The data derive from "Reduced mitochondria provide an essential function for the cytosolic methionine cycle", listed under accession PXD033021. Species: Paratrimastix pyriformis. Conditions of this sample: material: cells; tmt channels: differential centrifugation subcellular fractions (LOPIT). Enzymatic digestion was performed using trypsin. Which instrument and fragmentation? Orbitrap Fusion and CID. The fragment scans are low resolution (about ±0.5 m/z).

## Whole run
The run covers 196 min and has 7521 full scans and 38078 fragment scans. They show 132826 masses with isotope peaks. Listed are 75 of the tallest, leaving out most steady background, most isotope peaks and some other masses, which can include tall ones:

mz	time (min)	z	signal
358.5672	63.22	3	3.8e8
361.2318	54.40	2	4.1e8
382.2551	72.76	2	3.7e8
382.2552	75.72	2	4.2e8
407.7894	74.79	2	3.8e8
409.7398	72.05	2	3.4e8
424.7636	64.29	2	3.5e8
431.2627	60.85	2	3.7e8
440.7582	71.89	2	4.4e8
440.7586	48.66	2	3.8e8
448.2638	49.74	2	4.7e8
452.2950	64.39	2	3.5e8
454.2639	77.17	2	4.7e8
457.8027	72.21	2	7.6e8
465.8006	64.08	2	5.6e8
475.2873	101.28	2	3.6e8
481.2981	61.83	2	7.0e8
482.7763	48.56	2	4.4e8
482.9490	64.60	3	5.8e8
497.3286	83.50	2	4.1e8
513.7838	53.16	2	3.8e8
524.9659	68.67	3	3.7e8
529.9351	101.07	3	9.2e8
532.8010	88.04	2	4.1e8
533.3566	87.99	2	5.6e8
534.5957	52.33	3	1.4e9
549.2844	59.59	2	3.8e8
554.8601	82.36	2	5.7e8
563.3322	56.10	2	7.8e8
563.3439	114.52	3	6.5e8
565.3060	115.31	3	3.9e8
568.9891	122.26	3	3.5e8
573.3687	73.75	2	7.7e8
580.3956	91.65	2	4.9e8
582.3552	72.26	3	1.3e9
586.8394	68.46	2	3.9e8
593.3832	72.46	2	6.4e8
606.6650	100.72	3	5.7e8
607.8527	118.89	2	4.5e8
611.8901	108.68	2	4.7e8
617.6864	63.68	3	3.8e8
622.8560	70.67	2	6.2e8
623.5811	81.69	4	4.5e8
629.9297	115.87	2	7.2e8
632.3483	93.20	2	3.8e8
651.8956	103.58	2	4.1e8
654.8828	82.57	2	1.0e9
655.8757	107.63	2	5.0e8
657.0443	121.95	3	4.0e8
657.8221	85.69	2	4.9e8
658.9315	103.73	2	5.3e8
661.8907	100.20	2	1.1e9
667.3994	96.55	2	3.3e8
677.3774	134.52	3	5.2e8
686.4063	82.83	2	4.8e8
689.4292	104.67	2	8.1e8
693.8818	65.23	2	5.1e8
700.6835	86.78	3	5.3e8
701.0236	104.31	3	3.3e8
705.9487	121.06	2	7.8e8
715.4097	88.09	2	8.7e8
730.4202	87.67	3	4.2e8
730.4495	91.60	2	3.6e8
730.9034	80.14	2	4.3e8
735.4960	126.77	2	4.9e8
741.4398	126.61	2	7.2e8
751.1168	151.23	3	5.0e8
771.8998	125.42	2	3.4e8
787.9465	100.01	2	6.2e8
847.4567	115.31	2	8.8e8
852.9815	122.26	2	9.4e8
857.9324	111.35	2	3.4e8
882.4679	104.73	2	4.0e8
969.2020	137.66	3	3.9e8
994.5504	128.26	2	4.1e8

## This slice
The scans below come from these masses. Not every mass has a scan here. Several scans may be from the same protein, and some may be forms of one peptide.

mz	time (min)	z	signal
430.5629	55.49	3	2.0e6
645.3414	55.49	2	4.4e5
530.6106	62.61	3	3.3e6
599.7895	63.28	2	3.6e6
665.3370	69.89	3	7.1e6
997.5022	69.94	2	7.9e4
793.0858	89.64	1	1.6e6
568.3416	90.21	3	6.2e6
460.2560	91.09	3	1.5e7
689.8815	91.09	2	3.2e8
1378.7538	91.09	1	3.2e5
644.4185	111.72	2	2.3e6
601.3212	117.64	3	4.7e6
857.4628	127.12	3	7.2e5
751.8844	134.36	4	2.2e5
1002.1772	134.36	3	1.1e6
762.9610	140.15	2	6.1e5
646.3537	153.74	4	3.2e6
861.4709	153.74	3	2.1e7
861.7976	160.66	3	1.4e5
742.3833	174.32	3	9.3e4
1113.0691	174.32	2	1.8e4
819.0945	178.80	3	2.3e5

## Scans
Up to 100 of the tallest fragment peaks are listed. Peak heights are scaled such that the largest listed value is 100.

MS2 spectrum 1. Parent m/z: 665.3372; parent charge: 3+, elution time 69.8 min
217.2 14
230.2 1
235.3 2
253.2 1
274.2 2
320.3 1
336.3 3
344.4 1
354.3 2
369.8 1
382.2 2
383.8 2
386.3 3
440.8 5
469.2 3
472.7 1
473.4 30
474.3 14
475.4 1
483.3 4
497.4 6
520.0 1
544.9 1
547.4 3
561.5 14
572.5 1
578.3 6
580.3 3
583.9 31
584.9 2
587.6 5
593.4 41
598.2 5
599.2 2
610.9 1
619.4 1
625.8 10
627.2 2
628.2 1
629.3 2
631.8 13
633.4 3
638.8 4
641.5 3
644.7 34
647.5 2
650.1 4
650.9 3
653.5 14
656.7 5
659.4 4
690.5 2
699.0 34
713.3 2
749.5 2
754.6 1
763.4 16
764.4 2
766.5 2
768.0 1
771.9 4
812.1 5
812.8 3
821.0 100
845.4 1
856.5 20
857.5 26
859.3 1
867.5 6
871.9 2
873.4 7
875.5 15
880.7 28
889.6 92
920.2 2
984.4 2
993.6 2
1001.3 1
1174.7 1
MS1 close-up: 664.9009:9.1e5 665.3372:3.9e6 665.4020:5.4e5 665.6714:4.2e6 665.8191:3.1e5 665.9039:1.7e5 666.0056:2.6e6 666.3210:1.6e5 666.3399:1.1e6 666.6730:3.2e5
Matches:
* (tmt)-RPALVNLQC(cam)DEDHPT - 99%
Identified fragments: 217.2: y2, 336.3: y3-18, 386.3: b1, 440.8: b6^2+, 469.2: y4, 483.3: b2, 497.4: b7^2+, 561.5: b8^2+, 580.3: y5-18, 593.4: b13^3+, 598.2: y5, 599.2: y5 M+1, 625.8: b14^3+, 641.5: b9^2+, 699.0: b10^2+, 749.5: b5-17, 763.4: b11^2+, 812.1: b12-18^2+, 821.0: b12^2+, 873.4: y7, 880.7: b6, 889.6: b13^2+, 984.4: y8-17

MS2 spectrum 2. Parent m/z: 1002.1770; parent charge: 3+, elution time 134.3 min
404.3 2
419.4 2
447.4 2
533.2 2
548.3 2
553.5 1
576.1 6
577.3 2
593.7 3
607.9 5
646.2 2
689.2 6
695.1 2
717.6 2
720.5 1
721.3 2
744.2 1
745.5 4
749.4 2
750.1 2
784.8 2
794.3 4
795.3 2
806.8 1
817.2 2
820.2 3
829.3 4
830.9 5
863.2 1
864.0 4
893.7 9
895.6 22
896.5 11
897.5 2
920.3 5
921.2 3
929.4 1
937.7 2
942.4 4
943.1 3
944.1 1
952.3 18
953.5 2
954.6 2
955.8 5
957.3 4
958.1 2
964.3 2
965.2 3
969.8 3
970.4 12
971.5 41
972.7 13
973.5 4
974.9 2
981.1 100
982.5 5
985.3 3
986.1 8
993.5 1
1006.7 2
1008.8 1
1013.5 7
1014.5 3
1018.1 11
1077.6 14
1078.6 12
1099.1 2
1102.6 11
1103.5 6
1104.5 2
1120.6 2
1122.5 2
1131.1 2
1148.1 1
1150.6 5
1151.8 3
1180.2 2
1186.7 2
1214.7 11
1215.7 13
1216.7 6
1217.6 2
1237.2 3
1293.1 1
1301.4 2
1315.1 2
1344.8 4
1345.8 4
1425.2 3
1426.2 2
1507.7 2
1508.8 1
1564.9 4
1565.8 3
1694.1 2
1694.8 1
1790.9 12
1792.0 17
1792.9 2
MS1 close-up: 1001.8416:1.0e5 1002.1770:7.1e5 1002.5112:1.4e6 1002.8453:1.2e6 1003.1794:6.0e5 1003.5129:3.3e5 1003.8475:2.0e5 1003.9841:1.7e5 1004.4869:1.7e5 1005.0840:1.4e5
Matches:
* (tmt)-FGM(ox)NVVLAHPEGYELMPEVIETAGR - 99%
Identified fragments: 404.3: y4, 533.2: y5, 607.9: b9^2+, 745.5: y7, 794.3: b5, 795.3: b5 M+1, 830.9: b13^2+, 895.6: b14^2+, 943.1: b15-18^2+, 952.3: b15^2+, 954.6: y9-17, 971.5: y9, 972.7: y9 M+1, 1006.7: b7, 1077.6: b8, 1078.6: b8 M+1, 1102.6: y10, 1103.5: y10 M+1, 1214.7: b9, 1215.7: y11, 1216.7: y11 M+1, 1344.8: y12, 1345.8: y12 M+1, 1507.7: y13, 1508.8: y13 M+1, 1564.9: y14, 1565.8: y14 M+1, 1790.9: y16

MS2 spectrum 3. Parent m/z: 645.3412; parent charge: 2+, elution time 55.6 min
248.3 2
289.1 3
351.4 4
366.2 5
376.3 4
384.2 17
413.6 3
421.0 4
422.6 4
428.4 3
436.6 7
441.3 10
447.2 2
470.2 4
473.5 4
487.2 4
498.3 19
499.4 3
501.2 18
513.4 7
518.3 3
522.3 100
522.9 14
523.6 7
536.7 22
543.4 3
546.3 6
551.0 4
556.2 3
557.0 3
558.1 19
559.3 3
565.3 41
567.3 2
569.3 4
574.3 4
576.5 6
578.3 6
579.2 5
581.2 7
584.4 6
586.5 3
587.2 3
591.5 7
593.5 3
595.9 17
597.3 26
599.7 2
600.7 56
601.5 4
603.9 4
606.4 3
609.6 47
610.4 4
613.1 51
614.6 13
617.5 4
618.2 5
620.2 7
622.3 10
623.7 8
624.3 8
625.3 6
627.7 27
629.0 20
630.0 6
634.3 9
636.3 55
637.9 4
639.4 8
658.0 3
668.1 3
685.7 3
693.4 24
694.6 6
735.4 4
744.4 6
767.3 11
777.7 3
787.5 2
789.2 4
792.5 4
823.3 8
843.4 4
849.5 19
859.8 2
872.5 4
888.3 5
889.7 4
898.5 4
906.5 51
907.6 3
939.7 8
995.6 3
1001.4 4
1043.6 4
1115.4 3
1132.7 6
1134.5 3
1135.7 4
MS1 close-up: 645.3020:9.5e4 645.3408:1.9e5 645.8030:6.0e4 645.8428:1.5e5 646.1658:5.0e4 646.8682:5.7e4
Matches:
* VFHGGVAVSNFR - 99%
Identified fragments: 366.2: b3-18, 384.2: b3, 441.3: b4, 498.3: b5, 499.4: b5 M+1, 522.3: y10^2+, 595.9: y11^2+, 597.3: b6, 622.3: y5, 636.3: prec-18^2+, 693.4: y6, 694.6: y6 M+1, 767.3: b8, 849.5: y8, 906.5: y9, 907.6: y9 M+1, 1043.6: y10

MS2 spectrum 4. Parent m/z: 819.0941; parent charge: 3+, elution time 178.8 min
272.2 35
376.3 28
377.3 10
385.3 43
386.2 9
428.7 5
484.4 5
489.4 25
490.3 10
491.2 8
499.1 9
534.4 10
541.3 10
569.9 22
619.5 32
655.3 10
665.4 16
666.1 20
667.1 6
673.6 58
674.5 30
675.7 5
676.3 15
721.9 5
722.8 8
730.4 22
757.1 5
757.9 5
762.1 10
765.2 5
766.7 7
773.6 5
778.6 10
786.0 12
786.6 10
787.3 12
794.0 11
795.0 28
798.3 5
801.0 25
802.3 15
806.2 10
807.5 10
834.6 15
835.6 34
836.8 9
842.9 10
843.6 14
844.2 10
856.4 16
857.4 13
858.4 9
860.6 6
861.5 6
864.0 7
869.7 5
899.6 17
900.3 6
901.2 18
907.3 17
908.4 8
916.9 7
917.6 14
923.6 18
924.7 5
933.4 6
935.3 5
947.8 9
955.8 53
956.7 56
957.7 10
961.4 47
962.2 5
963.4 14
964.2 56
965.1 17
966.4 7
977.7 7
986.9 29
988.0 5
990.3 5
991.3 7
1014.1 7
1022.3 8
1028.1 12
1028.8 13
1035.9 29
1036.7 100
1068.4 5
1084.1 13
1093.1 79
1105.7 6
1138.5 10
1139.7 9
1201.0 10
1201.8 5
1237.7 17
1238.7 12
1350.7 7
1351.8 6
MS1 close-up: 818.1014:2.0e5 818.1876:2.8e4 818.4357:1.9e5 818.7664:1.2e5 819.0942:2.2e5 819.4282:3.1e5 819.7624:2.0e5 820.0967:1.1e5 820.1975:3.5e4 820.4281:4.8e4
Matches:
* (tmt)-YQQEFAAAVLDGFMNGVLPR - 90%
Identified fragments: 272.2: y2, 385.3: y3, 386.2: y3 M+1, 484.4: y4, 541.3: y5, 619.5: b9^2+, 655.3: y6, 676.3: b10^2+, 730.4: y14^2+, 762.1: b12^2+, 778.6: b4, 786.6: y7, 835.6: b13^2+, 901.2: b14^2+, 933.4: y8, 986.9: b16^2+, 990.3: y9, 1035.9: b17^2+, 1105.7: y10, 1138.5: b8, 1139.7: b8 M+1, 1237.7: b9, 1238.7: b9 M+1, 1350.7: b10, 1351.8: b10 M+1

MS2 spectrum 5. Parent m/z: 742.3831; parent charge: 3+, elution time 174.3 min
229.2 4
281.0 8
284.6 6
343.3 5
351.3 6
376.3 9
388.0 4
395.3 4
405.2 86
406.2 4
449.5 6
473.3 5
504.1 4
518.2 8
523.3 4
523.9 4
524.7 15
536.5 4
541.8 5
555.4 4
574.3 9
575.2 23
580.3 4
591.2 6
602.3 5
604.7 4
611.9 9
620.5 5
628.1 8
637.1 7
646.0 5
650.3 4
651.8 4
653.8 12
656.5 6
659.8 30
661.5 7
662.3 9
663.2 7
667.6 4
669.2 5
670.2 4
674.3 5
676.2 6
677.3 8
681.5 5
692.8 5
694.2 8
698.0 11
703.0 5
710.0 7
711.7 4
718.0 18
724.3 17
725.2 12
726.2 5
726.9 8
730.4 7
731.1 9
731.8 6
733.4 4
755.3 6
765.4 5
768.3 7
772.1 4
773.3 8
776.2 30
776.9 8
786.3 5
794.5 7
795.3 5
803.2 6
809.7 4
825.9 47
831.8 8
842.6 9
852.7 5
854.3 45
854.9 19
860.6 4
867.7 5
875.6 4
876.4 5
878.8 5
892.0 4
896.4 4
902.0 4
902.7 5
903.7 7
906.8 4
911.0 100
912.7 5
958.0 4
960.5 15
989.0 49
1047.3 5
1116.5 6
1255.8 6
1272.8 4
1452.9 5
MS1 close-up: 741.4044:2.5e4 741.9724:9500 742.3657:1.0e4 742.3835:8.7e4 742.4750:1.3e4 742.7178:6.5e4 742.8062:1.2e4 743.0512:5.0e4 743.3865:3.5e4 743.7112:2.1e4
Matches:
* (tmt)-ETANMVSFLTEVVGIRDD - 99%
Identified fragments: 405.2: y3, 406.2: y3 M+1, 518.2: y4, 575.2: y5, 611.9: b9^2+, 653.8: b10-18^2+ or b10-17^2+, 662.3: b10^2+, 674.3: y6, 718.0: b11-18^2+, 755.3: y7-18, 773.3: y7, 776.2: b5 or b12^2+, 825.9: b13^2+, 854.3: b14^2+, 911.0: b15^2+, 989.0: b16^2+, 1116.5: y10

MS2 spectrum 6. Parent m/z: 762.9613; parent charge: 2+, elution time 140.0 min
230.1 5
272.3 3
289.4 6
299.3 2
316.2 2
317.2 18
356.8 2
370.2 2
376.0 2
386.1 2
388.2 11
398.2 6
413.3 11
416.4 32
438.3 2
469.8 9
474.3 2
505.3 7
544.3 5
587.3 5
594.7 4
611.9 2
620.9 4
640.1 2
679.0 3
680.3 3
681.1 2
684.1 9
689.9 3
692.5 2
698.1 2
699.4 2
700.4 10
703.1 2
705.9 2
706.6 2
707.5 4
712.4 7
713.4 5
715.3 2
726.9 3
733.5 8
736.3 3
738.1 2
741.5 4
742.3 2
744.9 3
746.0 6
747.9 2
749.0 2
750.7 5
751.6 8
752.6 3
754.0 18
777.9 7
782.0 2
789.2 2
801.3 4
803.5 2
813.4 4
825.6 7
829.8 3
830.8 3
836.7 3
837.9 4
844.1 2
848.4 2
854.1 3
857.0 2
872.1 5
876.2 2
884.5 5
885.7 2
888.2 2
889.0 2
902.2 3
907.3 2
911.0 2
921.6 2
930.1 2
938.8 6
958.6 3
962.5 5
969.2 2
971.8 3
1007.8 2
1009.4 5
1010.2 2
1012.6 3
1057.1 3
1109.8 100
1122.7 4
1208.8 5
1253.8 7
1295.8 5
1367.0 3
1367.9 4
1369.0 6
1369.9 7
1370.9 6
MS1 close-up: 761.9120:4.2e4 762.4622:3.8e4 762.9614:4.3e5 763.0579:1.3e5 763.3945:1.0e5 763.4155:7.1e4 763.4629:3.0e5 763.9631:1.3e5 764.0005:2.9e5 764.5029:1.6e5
Matches:
* (tmt)-SVPQAIIALMPR - 99%
Identified fragments: 272.3: y2, 317.2: b1, 388.2: a2, 398.2: b2-18, 416.4: b2, 587.3: y5, 700.4: y6, 712.4: b5, 754.0: prec-18^2+, 825.6: b6, 884.5: y8, 921.6: b7-17, 938.8: b7, 1012.6: y9, 1109.8: y10, 1122.7: b9, 1208.8: y11, 1253.8: b10

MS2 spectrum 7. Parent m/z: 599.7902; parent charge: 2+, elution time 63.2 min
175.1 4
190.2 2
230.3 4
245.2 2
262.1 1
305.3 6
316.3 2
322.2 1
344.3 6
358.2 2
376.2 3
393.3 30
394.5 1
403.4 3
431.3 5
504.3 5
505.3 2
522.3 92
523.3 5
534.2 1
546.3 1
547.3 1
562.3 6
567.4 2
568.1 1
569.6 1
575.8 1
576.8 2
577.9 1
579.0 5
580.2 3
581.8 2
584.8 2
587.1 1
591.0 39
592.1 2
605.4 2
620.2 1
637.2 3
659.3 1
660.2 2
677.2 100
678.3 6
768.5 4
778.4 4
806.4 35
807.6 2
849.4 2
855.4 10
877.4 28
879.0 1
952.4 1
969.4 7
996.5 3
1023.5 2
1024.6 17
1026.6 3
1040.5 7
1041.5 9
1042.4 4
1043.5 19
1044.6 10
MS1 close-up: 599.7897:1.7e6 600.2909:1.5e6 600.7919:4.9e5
Matches:
* (tmt)-NSMDEAFR - 99%
Identified fragments: 175.1: y1, 305.3: y2-17, 322.2: y2, 344.3: b1, 376.2: y3-17, 393.3: y3, 394.5: y3 M+1, 403.4: a2, 431.3: b2, 504.3: y4-18, 522.3: y4, 523.3: y4 M+1, 562.3: b3, 591.0: prec-18^2+, 637.2: y5, 660.2: b4-17, 677.2: b4, 678.3: b4 M+1, 768.5: y6, 778.4: a5, 806.4: b5, 849.4: a6, 855.4: y7, 877.4: b6, 996.5: a7, 1024.6: b7

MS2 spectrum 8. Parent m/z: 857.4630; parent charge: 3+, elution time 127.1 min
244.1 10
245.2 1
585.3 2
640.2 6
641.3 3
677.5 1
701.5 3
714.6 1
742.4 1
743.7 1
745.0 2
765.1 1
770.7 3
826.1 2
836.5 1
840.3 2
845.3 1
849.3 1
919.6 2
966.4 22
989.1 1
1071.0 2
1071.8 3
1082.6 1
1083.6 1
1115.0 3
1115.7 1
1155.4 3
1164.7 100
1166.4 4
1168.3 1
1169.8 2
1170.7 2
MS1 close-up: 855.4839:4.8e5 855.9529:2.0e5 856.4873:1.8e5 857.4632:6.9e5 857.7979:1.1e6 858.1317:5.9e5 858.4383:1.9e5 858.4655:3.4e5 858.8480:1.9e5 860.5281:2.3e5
Matches:
* (tmt)-IAM(ox)TWAYSPSYGK(tmt)PLSVPQ - 90%
Identified fragments: 244.1: y2, 701.5: y11^2+, 745.0: y12^2+, 919.6: b6, 966.4: b13^2+, 1082.6: b7, 1083.6: b7 M+1, 1155.4: b17-18^2+

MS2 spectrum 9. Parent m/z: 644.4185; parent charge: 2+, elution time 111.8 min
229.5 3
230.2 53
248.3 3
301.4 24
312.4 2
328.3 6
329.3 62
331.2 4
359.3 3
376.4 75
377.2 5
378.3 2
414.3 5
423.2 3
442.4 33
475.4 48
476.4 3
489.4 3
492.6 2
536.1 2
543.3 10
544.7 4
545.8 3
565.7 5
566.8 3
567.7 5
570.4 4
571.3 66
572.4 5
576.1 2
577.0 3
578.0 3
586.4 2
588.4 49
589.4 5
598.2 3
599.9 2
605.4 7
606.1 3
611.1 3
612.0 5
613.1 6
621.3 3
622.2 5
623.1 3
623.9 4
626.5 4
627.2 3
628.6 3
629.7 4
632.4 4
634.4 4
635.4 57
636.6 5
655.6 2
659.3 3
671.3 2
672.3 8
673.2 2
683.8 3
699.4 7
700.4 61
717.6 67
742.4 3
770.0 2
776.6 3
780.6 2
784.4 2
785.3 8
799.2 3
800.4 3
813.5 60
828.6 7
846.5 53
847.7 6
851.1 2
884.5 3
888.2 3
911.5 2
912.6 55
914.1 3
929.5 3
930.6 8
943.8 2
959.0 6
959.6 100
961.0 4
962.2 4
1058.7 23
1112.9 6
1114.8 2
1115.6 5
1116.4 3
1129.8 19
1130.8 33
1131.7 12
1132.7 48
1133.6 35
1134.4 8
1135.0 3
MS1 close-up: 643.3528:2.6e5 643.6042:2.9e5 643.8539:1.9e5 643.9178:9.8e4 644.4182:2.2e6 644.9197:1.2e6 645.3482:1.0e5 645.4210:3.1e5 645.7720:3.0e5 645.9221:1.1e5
Matches:
* (tmt)-VLEELVK(tmt) - 98%
Identified fragments: 301.4: a1, 329.3: b1, 376.4: y1, 377.2: y1 M+1, 414.3: a2, 442.4: b2, 475.4: y2, 476.4: y2 M+1, 543.3: a3, 570.4: y3-18, 571.3: b3, 572.4: b3 M+1, 588.4: y3, 589.4: y3 M+1, 635.4: prec-18^2+, 700.4: b4, 717.6: y4, 813.5: b5, 828.6: y5-18, 846.5: y5, 912.6: b6, 959.6: y6

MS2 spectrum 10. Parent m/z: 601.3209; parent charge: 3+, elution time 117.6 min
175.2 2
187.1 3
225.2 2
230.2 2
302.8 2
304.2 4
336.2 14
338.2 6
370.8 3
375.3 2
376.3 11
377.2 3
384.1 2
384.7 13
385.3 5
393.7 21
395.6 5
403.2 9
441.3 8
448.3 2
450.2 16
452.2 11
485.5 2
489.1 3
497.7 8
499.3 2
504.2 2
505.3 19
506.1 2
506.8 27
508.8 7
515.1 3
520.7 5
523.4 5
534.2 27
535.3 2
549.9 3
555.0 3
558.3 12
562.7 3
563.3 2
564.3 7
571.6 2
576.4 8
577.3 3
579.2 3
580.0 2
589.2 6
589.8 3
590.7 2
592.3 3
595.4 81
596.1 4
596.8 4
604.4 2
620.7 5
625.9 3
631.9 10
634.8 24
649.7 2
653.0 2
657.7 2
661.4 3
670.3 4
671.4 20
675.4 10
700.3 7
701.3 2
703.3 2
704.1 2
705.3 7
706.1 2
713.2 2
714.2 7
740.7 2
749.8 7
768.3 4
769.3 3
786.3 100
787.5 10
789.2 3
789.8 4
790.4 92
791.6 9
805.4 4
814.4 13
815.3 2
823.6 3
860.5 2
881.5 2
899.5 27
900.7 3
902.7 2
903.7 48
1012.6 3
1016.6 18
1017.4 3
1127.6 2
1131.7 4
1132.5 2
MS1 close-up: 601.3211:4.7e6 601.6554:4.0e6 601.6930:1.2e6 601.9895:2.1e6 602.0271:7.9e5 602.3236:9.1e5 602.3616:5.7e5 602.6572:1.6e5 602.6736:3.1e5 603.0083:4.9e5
Matches:
* (tmt)-FAGVADLLN(deam)HMVER - 99%
Identified fragments: 175.2: y1, 304.2: y2, 336.2: y5^2+, 393.7: y6^2+, 403.2: y3, 441.3: y7-18^2+, 448.3: b2, 450.2: y7^2+, 452.2: b7^2+, 497.7: y8-18^2+, 505.3: b3, 506.1: b3 M+1, 506.8: y8^2+, 508.8: b8^2+, 534.2: y4, 535.3: y4 M+1, 564.3: y9^2+, 576.4: a4, 595.4: prec-18^3+, 634.8: b10^2+, 671.4: y5, 675.4: b5, 700.3: b11^2+, 749.8: b12^2+, 768.3: y6-18, 786.3: y6, 790.4: b6, 791.6: b6 M+1, 814.4: b13^2+, 881.5: y7-18, 899.5: y7, 900.7: y7 M+1, 1012.6: y8, 1016.6: b8, 1017.4: b8 M+1, 1127.6: y9, 1131.7: b9, 1132.5: b9 M+1

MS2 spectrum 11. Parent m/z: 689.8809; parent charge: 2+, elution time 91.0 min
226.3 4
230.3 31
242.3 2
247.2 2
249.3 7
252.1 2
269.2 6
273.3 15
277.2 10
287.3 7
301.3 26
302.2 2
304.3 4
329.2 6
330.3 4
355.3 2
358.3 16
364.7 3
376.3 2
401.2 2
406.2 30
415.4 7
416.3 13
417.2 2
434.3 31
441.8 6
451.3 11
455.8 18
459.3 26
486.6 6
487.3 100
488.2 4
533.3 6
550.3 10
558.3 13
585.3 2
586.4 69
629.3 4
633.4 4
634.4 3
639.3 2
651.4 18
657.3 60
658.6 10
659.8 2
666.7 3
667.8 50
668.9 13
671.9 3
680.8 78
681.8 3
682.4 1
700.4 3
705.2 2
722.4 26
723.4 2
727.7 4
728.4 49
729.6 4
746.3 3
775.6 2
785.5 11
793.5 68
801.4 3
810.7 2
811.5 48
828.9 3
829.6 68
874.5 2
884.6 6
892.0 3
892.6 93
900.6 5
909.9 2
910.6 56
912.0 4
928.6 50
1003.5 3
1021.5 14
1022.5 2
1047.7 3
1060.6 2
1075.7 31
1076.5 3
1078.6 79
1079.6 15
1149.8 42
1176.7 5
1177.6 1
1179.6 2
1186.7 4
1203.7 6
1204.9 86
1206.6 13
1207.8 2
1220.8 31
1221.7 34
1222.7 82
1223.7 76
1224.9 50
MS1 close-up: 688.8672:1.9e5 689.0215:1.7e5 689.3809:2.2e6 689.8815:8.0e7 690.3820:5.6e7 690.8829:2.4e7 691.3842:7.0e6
Matches:
* (tmt)-AGEVAATVFER - 99%
Identified fragments: 273.3: a1, 287.3: y2-17, 301.3: b1, 304.3: y2, 358.3: b2, 451.3: y3, 459.3: a3, 487.3: b3, 488.2: b3 M+1, 533.3: y4-17, 550.3: y4, 558.3: a4, 586.4: b4, 633.4: y5-18, 651.4: y5, 657.3: b5, 680.8: prec-18^2+, 722.4: y6, 723.4: y6 M+1, 728.4: b6, 729.6: b6 M+1, 793.5: y7, 811.5: b7-18, 829.6: b7, 874.5: y8-18, 892.6: y8, 900.6: a8, 910.6: b8-18, 928.6: b8, 1003.5: y9-18, 1021.5: y9, 1022.5: y9 M+1, 1047.7: a9, 1075.7: b9, 1076.5: b9 M+1, 1078.6: y10, 1079.6: y10 M+1, 1176.7: a10, 1186.7: b10-18, 1204.9: b10

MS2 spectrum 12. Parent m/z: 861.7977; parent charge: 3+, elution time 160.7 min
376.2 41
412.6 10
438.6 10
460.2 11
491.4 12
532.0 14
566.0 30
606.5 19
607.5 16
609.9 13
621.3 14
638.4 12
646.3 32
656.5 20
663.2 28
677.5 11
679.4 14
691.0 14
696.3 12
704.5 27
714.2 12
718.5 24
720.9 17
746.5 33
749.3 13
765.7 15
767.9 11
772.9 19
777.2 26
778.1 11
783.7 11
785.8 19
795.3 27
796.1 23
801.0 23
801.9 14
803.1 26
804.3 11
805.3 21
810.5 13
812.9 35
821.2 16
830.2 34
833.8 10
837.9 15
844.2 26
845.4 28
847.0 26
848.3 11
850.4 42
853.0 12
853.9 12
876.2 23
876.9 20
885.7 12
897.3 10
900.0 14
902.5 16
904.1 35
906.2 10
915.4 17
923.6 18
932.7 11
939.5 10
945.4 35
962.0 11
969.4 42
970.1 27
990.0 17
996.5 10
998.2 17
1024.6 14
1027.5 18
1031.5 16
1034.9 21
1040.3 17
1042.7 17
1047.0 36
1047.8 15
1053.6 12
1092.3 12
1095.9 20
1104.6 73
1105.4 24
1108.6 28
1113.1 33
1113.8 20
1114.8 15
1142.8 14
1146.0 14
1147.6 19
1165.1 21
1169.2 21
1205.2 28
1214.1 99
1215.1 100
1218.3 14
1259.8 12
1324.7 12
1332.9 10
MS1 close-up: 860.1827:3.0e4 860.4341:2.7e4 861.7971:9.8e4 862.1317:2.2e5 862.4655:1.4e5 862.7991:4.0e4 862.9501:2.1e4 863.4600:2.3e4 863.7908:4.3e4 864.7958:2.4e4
Matches:
* (tmt)-ETAN(deam)MVSFLTEVVGIRDDK(tmt) - 95%
Identified fragments: 376.2: y1, 460.2: b2, 491.4: y2, 566.0: y8^2+, 646.3: b4, 777.2: b5 or b12^2+, 904.1: y14^2+, 945.4: b7-18, 969.4: y15^2+, 1031.5: y7, 1047.0: b17^2+, 1104.6: b18^2+, 1113.1: y18^2+, 1259.8: y9, 1324.7: b10

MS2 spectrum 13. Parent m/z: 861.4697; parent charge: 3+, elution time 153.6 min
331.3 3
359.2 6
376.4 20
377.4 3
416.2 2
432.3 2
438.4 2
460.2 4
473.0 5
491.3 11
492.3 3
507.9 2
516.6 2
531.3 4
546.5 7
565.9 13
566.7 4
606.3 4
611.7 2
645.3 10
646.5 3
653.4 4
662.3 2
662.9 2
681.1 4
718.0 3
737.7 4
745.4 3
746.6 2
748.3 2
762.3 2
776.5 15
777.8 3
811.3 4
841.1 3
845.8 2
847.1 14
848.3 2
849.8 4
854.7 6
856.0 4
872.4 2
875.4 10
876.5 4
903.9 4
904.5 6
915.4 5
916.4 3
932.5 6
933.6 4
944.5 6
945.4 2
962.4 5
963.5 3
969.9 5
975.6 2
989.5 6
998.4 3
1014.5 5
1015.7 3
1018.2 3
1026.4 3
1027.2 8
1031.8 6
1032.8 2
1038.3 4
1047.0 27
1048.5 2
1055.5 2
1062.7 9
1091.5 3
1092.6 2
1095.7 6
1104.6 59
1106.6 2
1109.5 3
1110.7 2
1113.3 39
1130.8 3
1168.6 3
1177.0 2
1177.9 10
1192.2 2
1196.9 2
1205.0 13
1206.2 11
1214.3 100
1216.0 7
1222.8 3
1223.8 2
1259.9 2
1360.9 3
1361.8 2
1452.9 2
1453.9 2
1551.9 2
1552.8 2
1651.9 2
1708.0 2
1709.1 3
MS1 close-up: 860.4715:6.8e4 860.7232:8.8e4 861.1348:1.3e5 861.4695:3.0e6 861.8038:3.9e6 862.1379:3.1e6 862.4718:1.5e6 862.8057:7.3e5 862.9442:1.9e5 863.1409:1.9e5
Against scan 12, this peptide measures about 0.98 Da lighter. Shared peaks include that scan's b2, b17^2+, y1, y2, y8^2+ and y14^2+.
Matches:
* (tmt)-ETANMVSFLTEVVGIRDDK(tmt) - 99%
Identified fragments: 331.3: a1, 376.4: y1, 377.4: y1 M+1, 460.2: b2, 491.3: y2, 492.3: y2 M+1, 531.3: b3, 565.9: y8^2+, 606.3: y3, 645.3: b4, 646.5: b4 M+1, 681.1: y10^2+, 745.4: y4-17, 776.5: b12^2+ or b5, 875.4: b6 or y5, 903.9: y14^2+, 915.4: y6-17, 916.4: y6-17 M+1, 932.5: y6, 933.6: y6 M+1, 944.5: b7-18, 962.4: b7, 963.5: b7 M+1, 1014.5: y7-17, 1015.7: y7-17 M+1, 1026.4: y16^2+, 1047.0: b17^2+, 1109.5: b8, 1110.7: b8 M+1, 1130.8: y8, 1222.8: b9, 1223.8: b9 M+1, 1360.9: y10, 1361.8: y10 M+1

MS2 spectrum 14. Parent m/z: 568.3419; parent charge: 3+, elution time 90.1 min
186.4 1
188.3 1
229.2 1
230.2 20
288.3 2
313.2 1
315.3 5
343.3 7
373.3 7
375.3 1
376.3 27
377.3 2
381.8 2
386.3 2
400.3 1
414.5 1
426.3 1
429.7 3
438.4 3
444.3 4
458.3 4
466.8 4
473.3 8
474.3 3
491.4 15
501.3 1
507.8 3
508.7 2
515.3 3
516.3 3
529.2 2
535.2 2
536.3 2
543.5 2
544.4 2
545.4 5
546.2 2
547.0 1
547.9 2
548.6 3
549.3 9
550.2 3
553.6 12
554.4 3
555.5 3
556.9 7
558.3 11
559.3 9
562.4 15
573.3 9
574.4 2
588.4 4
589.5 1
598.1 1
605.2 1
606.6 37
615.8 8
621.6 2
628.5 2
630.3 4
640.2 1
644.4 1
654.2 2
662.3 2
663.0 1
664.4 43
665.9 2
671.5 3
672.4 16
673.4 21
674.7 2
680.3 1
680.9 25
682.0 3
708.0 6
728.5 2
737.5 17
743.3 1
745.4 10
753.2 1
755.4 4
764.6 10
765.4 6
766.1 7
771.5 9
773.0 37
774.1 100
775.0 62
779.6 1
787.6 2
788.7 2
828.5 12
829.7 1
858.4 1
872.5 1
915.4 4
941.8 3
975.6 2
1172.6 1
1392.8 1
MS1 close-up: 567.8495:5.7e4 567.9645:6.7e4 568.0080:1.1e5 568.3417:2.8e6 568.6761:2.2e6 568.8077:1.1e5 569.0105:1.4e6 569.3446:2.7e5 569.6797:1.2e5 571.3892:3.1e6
Against scan 13, the neutral mass is about 879.38 Da lighter. The peaks in common include that scan's y1, y2 and y10^2+. Shifted by that mass: that scan's b9 to 343.3 (b1 here).
Matches:
* (tmt)-LTEVVGIRDDK(tmt) - 99%
Identified fragments: 315.3: a1, 343.3: b1, 376.3: y1, 438.4: y5^2+, 444.3: b2, 466.8: y6^2+, 473.3: y2-18, 491.4: y2, 545.4: a3, 549.3: b8^2+, 556.9: y8-18^2+, 562.4: prec-18^3+, 573.3: b3, 574.4: b3 M+1, 588.4: y3-18, 589.5: y3-18 M+1, 606.6: b9^2+ or y3, 630.3: y9^2+, 664.4: b10^2+, 672.4: b4, 680.9: y10^2+, 745.4: y4-17, 771.5: b5, 828.5: b6

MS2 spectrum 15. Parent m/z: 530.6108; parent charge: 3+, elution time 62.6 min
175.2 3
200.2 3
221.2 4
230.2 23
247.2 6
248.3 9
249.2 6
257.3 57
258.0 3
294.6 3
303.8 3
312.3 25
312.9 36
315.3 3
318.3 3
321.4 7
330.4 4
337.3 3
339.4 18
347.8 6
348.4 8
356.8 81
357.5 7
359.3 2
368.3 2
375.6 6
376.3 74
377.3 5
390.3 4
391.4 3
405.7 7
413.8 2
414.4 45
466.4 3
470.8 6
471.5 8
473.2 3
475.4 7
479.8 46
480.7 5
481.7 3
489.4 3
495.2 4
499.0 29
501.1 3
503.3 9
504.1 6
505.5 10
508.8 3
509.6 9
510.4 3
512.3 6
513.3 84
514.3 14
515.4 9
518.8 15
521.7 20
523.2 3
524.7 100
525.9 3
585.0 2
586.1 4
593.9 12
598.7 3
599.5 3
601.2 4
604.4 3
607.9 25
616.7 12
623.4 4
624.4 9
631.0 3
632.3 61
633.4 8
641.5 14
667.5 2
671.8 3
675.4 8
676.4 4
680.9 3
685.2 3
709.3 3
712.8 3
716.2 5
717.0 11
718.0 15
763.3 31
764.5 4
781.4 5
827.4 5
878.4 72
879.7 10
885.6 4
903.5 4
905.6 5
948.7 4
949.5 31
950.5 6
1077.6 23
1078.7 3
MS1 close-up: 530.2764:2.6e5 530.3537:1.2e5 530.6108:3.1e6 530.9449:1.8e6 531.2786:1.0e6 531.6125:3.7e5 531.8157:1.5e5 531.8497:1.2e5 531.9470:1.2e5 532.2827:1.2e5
Matches:
* (tmt)-C(cam)LEMN(deam)AQHK(tmt) - 99%
Identified fragments: 257.3: y2^2+, 356.8: y4^2+, 359.3: y1-17, 376.3: y1, 377.3: y1 M+1, 390.3: b1, 414.4: y5^2+, 479.8: y6^2+, 503.3: b2, 513.3: y2, 514.3: y2 M+1, 524.7: prec-18^3+, 604.4: a3, 607.9: b8^2+, 624.4: y3-17, 632.3: b3, 633.4: b3 M+1, 641.5: y3, 763.3: b4, 764.5: b4 M+1, 878.4: b5, 949.5: b6, 950.5: b6 M+1, 1077.6: b7, 1078.7: b7 M+1

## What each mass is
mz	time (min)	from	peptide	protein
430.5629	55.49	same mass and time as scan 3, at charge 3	VFHGGVAVSNFR	ornithine carbamoyltransferase (M4QW99)
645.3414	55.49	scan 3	VFHGGVAVSNFR	ornithine carbamoyltransferase (M4QW99)
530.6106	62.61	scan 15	(tmt)-C(cam)LEMN(deam)AQHK(tmt)	ornithine carbamoyltransferase (M4QW99)
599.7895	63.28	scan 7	(tmt)-NSMDEAFR	ornithine carbamoyltransferase (M4QW99)
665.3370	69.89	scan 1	(tmt)-RPALVNLQC(cam)DEDHPT	ornithine carbamoyltransferase (M4QW99)
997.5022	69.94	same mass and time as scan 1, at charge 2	(tmt)-RPALVNLQC(cam)DEDHPT	ornithine carbamoyltransferase (M4QW99)
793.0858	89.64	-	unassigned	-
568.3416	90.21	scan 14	(tmt)-LTEVVGIRDDK(tmt)	ornithine carbamoyltransferase (M4QW99)
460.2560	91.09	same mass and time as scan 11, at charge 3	(tmt)-AGEVAATVFER	ornithine carbamoyltransferase (M4QW99)
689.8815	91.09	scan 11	(tmt)-AGEVAATVFER	ornithine carbamoyltransferase (M4QW99)
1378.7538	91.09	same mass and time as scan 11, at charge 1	(tmt)-AGEVAATVFER	ornithine carbamoyltransferase (M4QW99)
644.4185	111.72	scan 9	(tmt)-VLEELVK(tmt)	ornithine carbamoyltransferase (M4QW99)
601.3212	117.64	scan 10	(tmt)-FAGVADLLN(deam)HMVER	ornithine carbamoyltransferase (M4QW99)
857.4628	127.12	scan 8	(tmt)-IAM(ox)TWAYSPSYGK(tmt)PLSVPQ	ornithine carbamoyltransferase (M4QW99)
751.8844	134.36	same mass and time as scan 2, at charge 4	(tmt)-FGM(ox)NVVLAHPEGYELMPEVIETAGR	ornithine carbamoyltransferase (M4QW99)
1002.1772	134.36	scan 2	(tmt)-FGM(ox)NVVLAHPEGYELMPEVIETAGR	ornithine carbamoyltransferase (M4QW99)
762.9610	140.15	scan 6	(tmt)-SVPQAIIALMPR	ornithine carbamoyltransferase (M4QW99)
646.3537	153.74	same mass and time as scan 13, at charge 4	(tmt)-ETANMVSFLTEVVGIRDDK(tmt)	ornithine carbamoyltransferase (M4QW99)
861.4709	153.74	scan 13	(tmt)-ETANMVSFLTEVVGIRDDK(tmt)	ornithine carbamoyltransferase (M4QW99)
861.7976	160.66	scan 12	(tmt)-ETAN(deam)MVSFLTEVVGIRDDK(tmt)	ornithine carbamoyltransferase (M4QW99)
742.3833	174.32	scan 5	(tmt)-ETANMVSFLTEVVGIRDD	ornithine carbamoyltransferase (M4QW99)
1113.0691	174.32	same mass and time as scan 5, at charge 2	(tmt)-ETANMVSFLTEVVGIRDD	ornithine carbamoyltransferase (M4QW99)
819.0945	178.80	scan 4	(tmt)-YQQEFAAAVLDGFMNGVLPR	ornithine carbamoyltransferase (M4QW99)

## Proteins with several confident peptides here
- Scans 1, 2, 3, 4, 5, 6, 7, 8, 9, 10, 11, 12, 13, 14 and 15: 14 peptides of ornithine carbamoyltransferase (PAPYR_676, M4QW99). These scans cover residues 59-65, 72-83, 122-140, 148-182, 206-257, 270-277, 314-322, 356-366 and 391-404 of its 412 residues.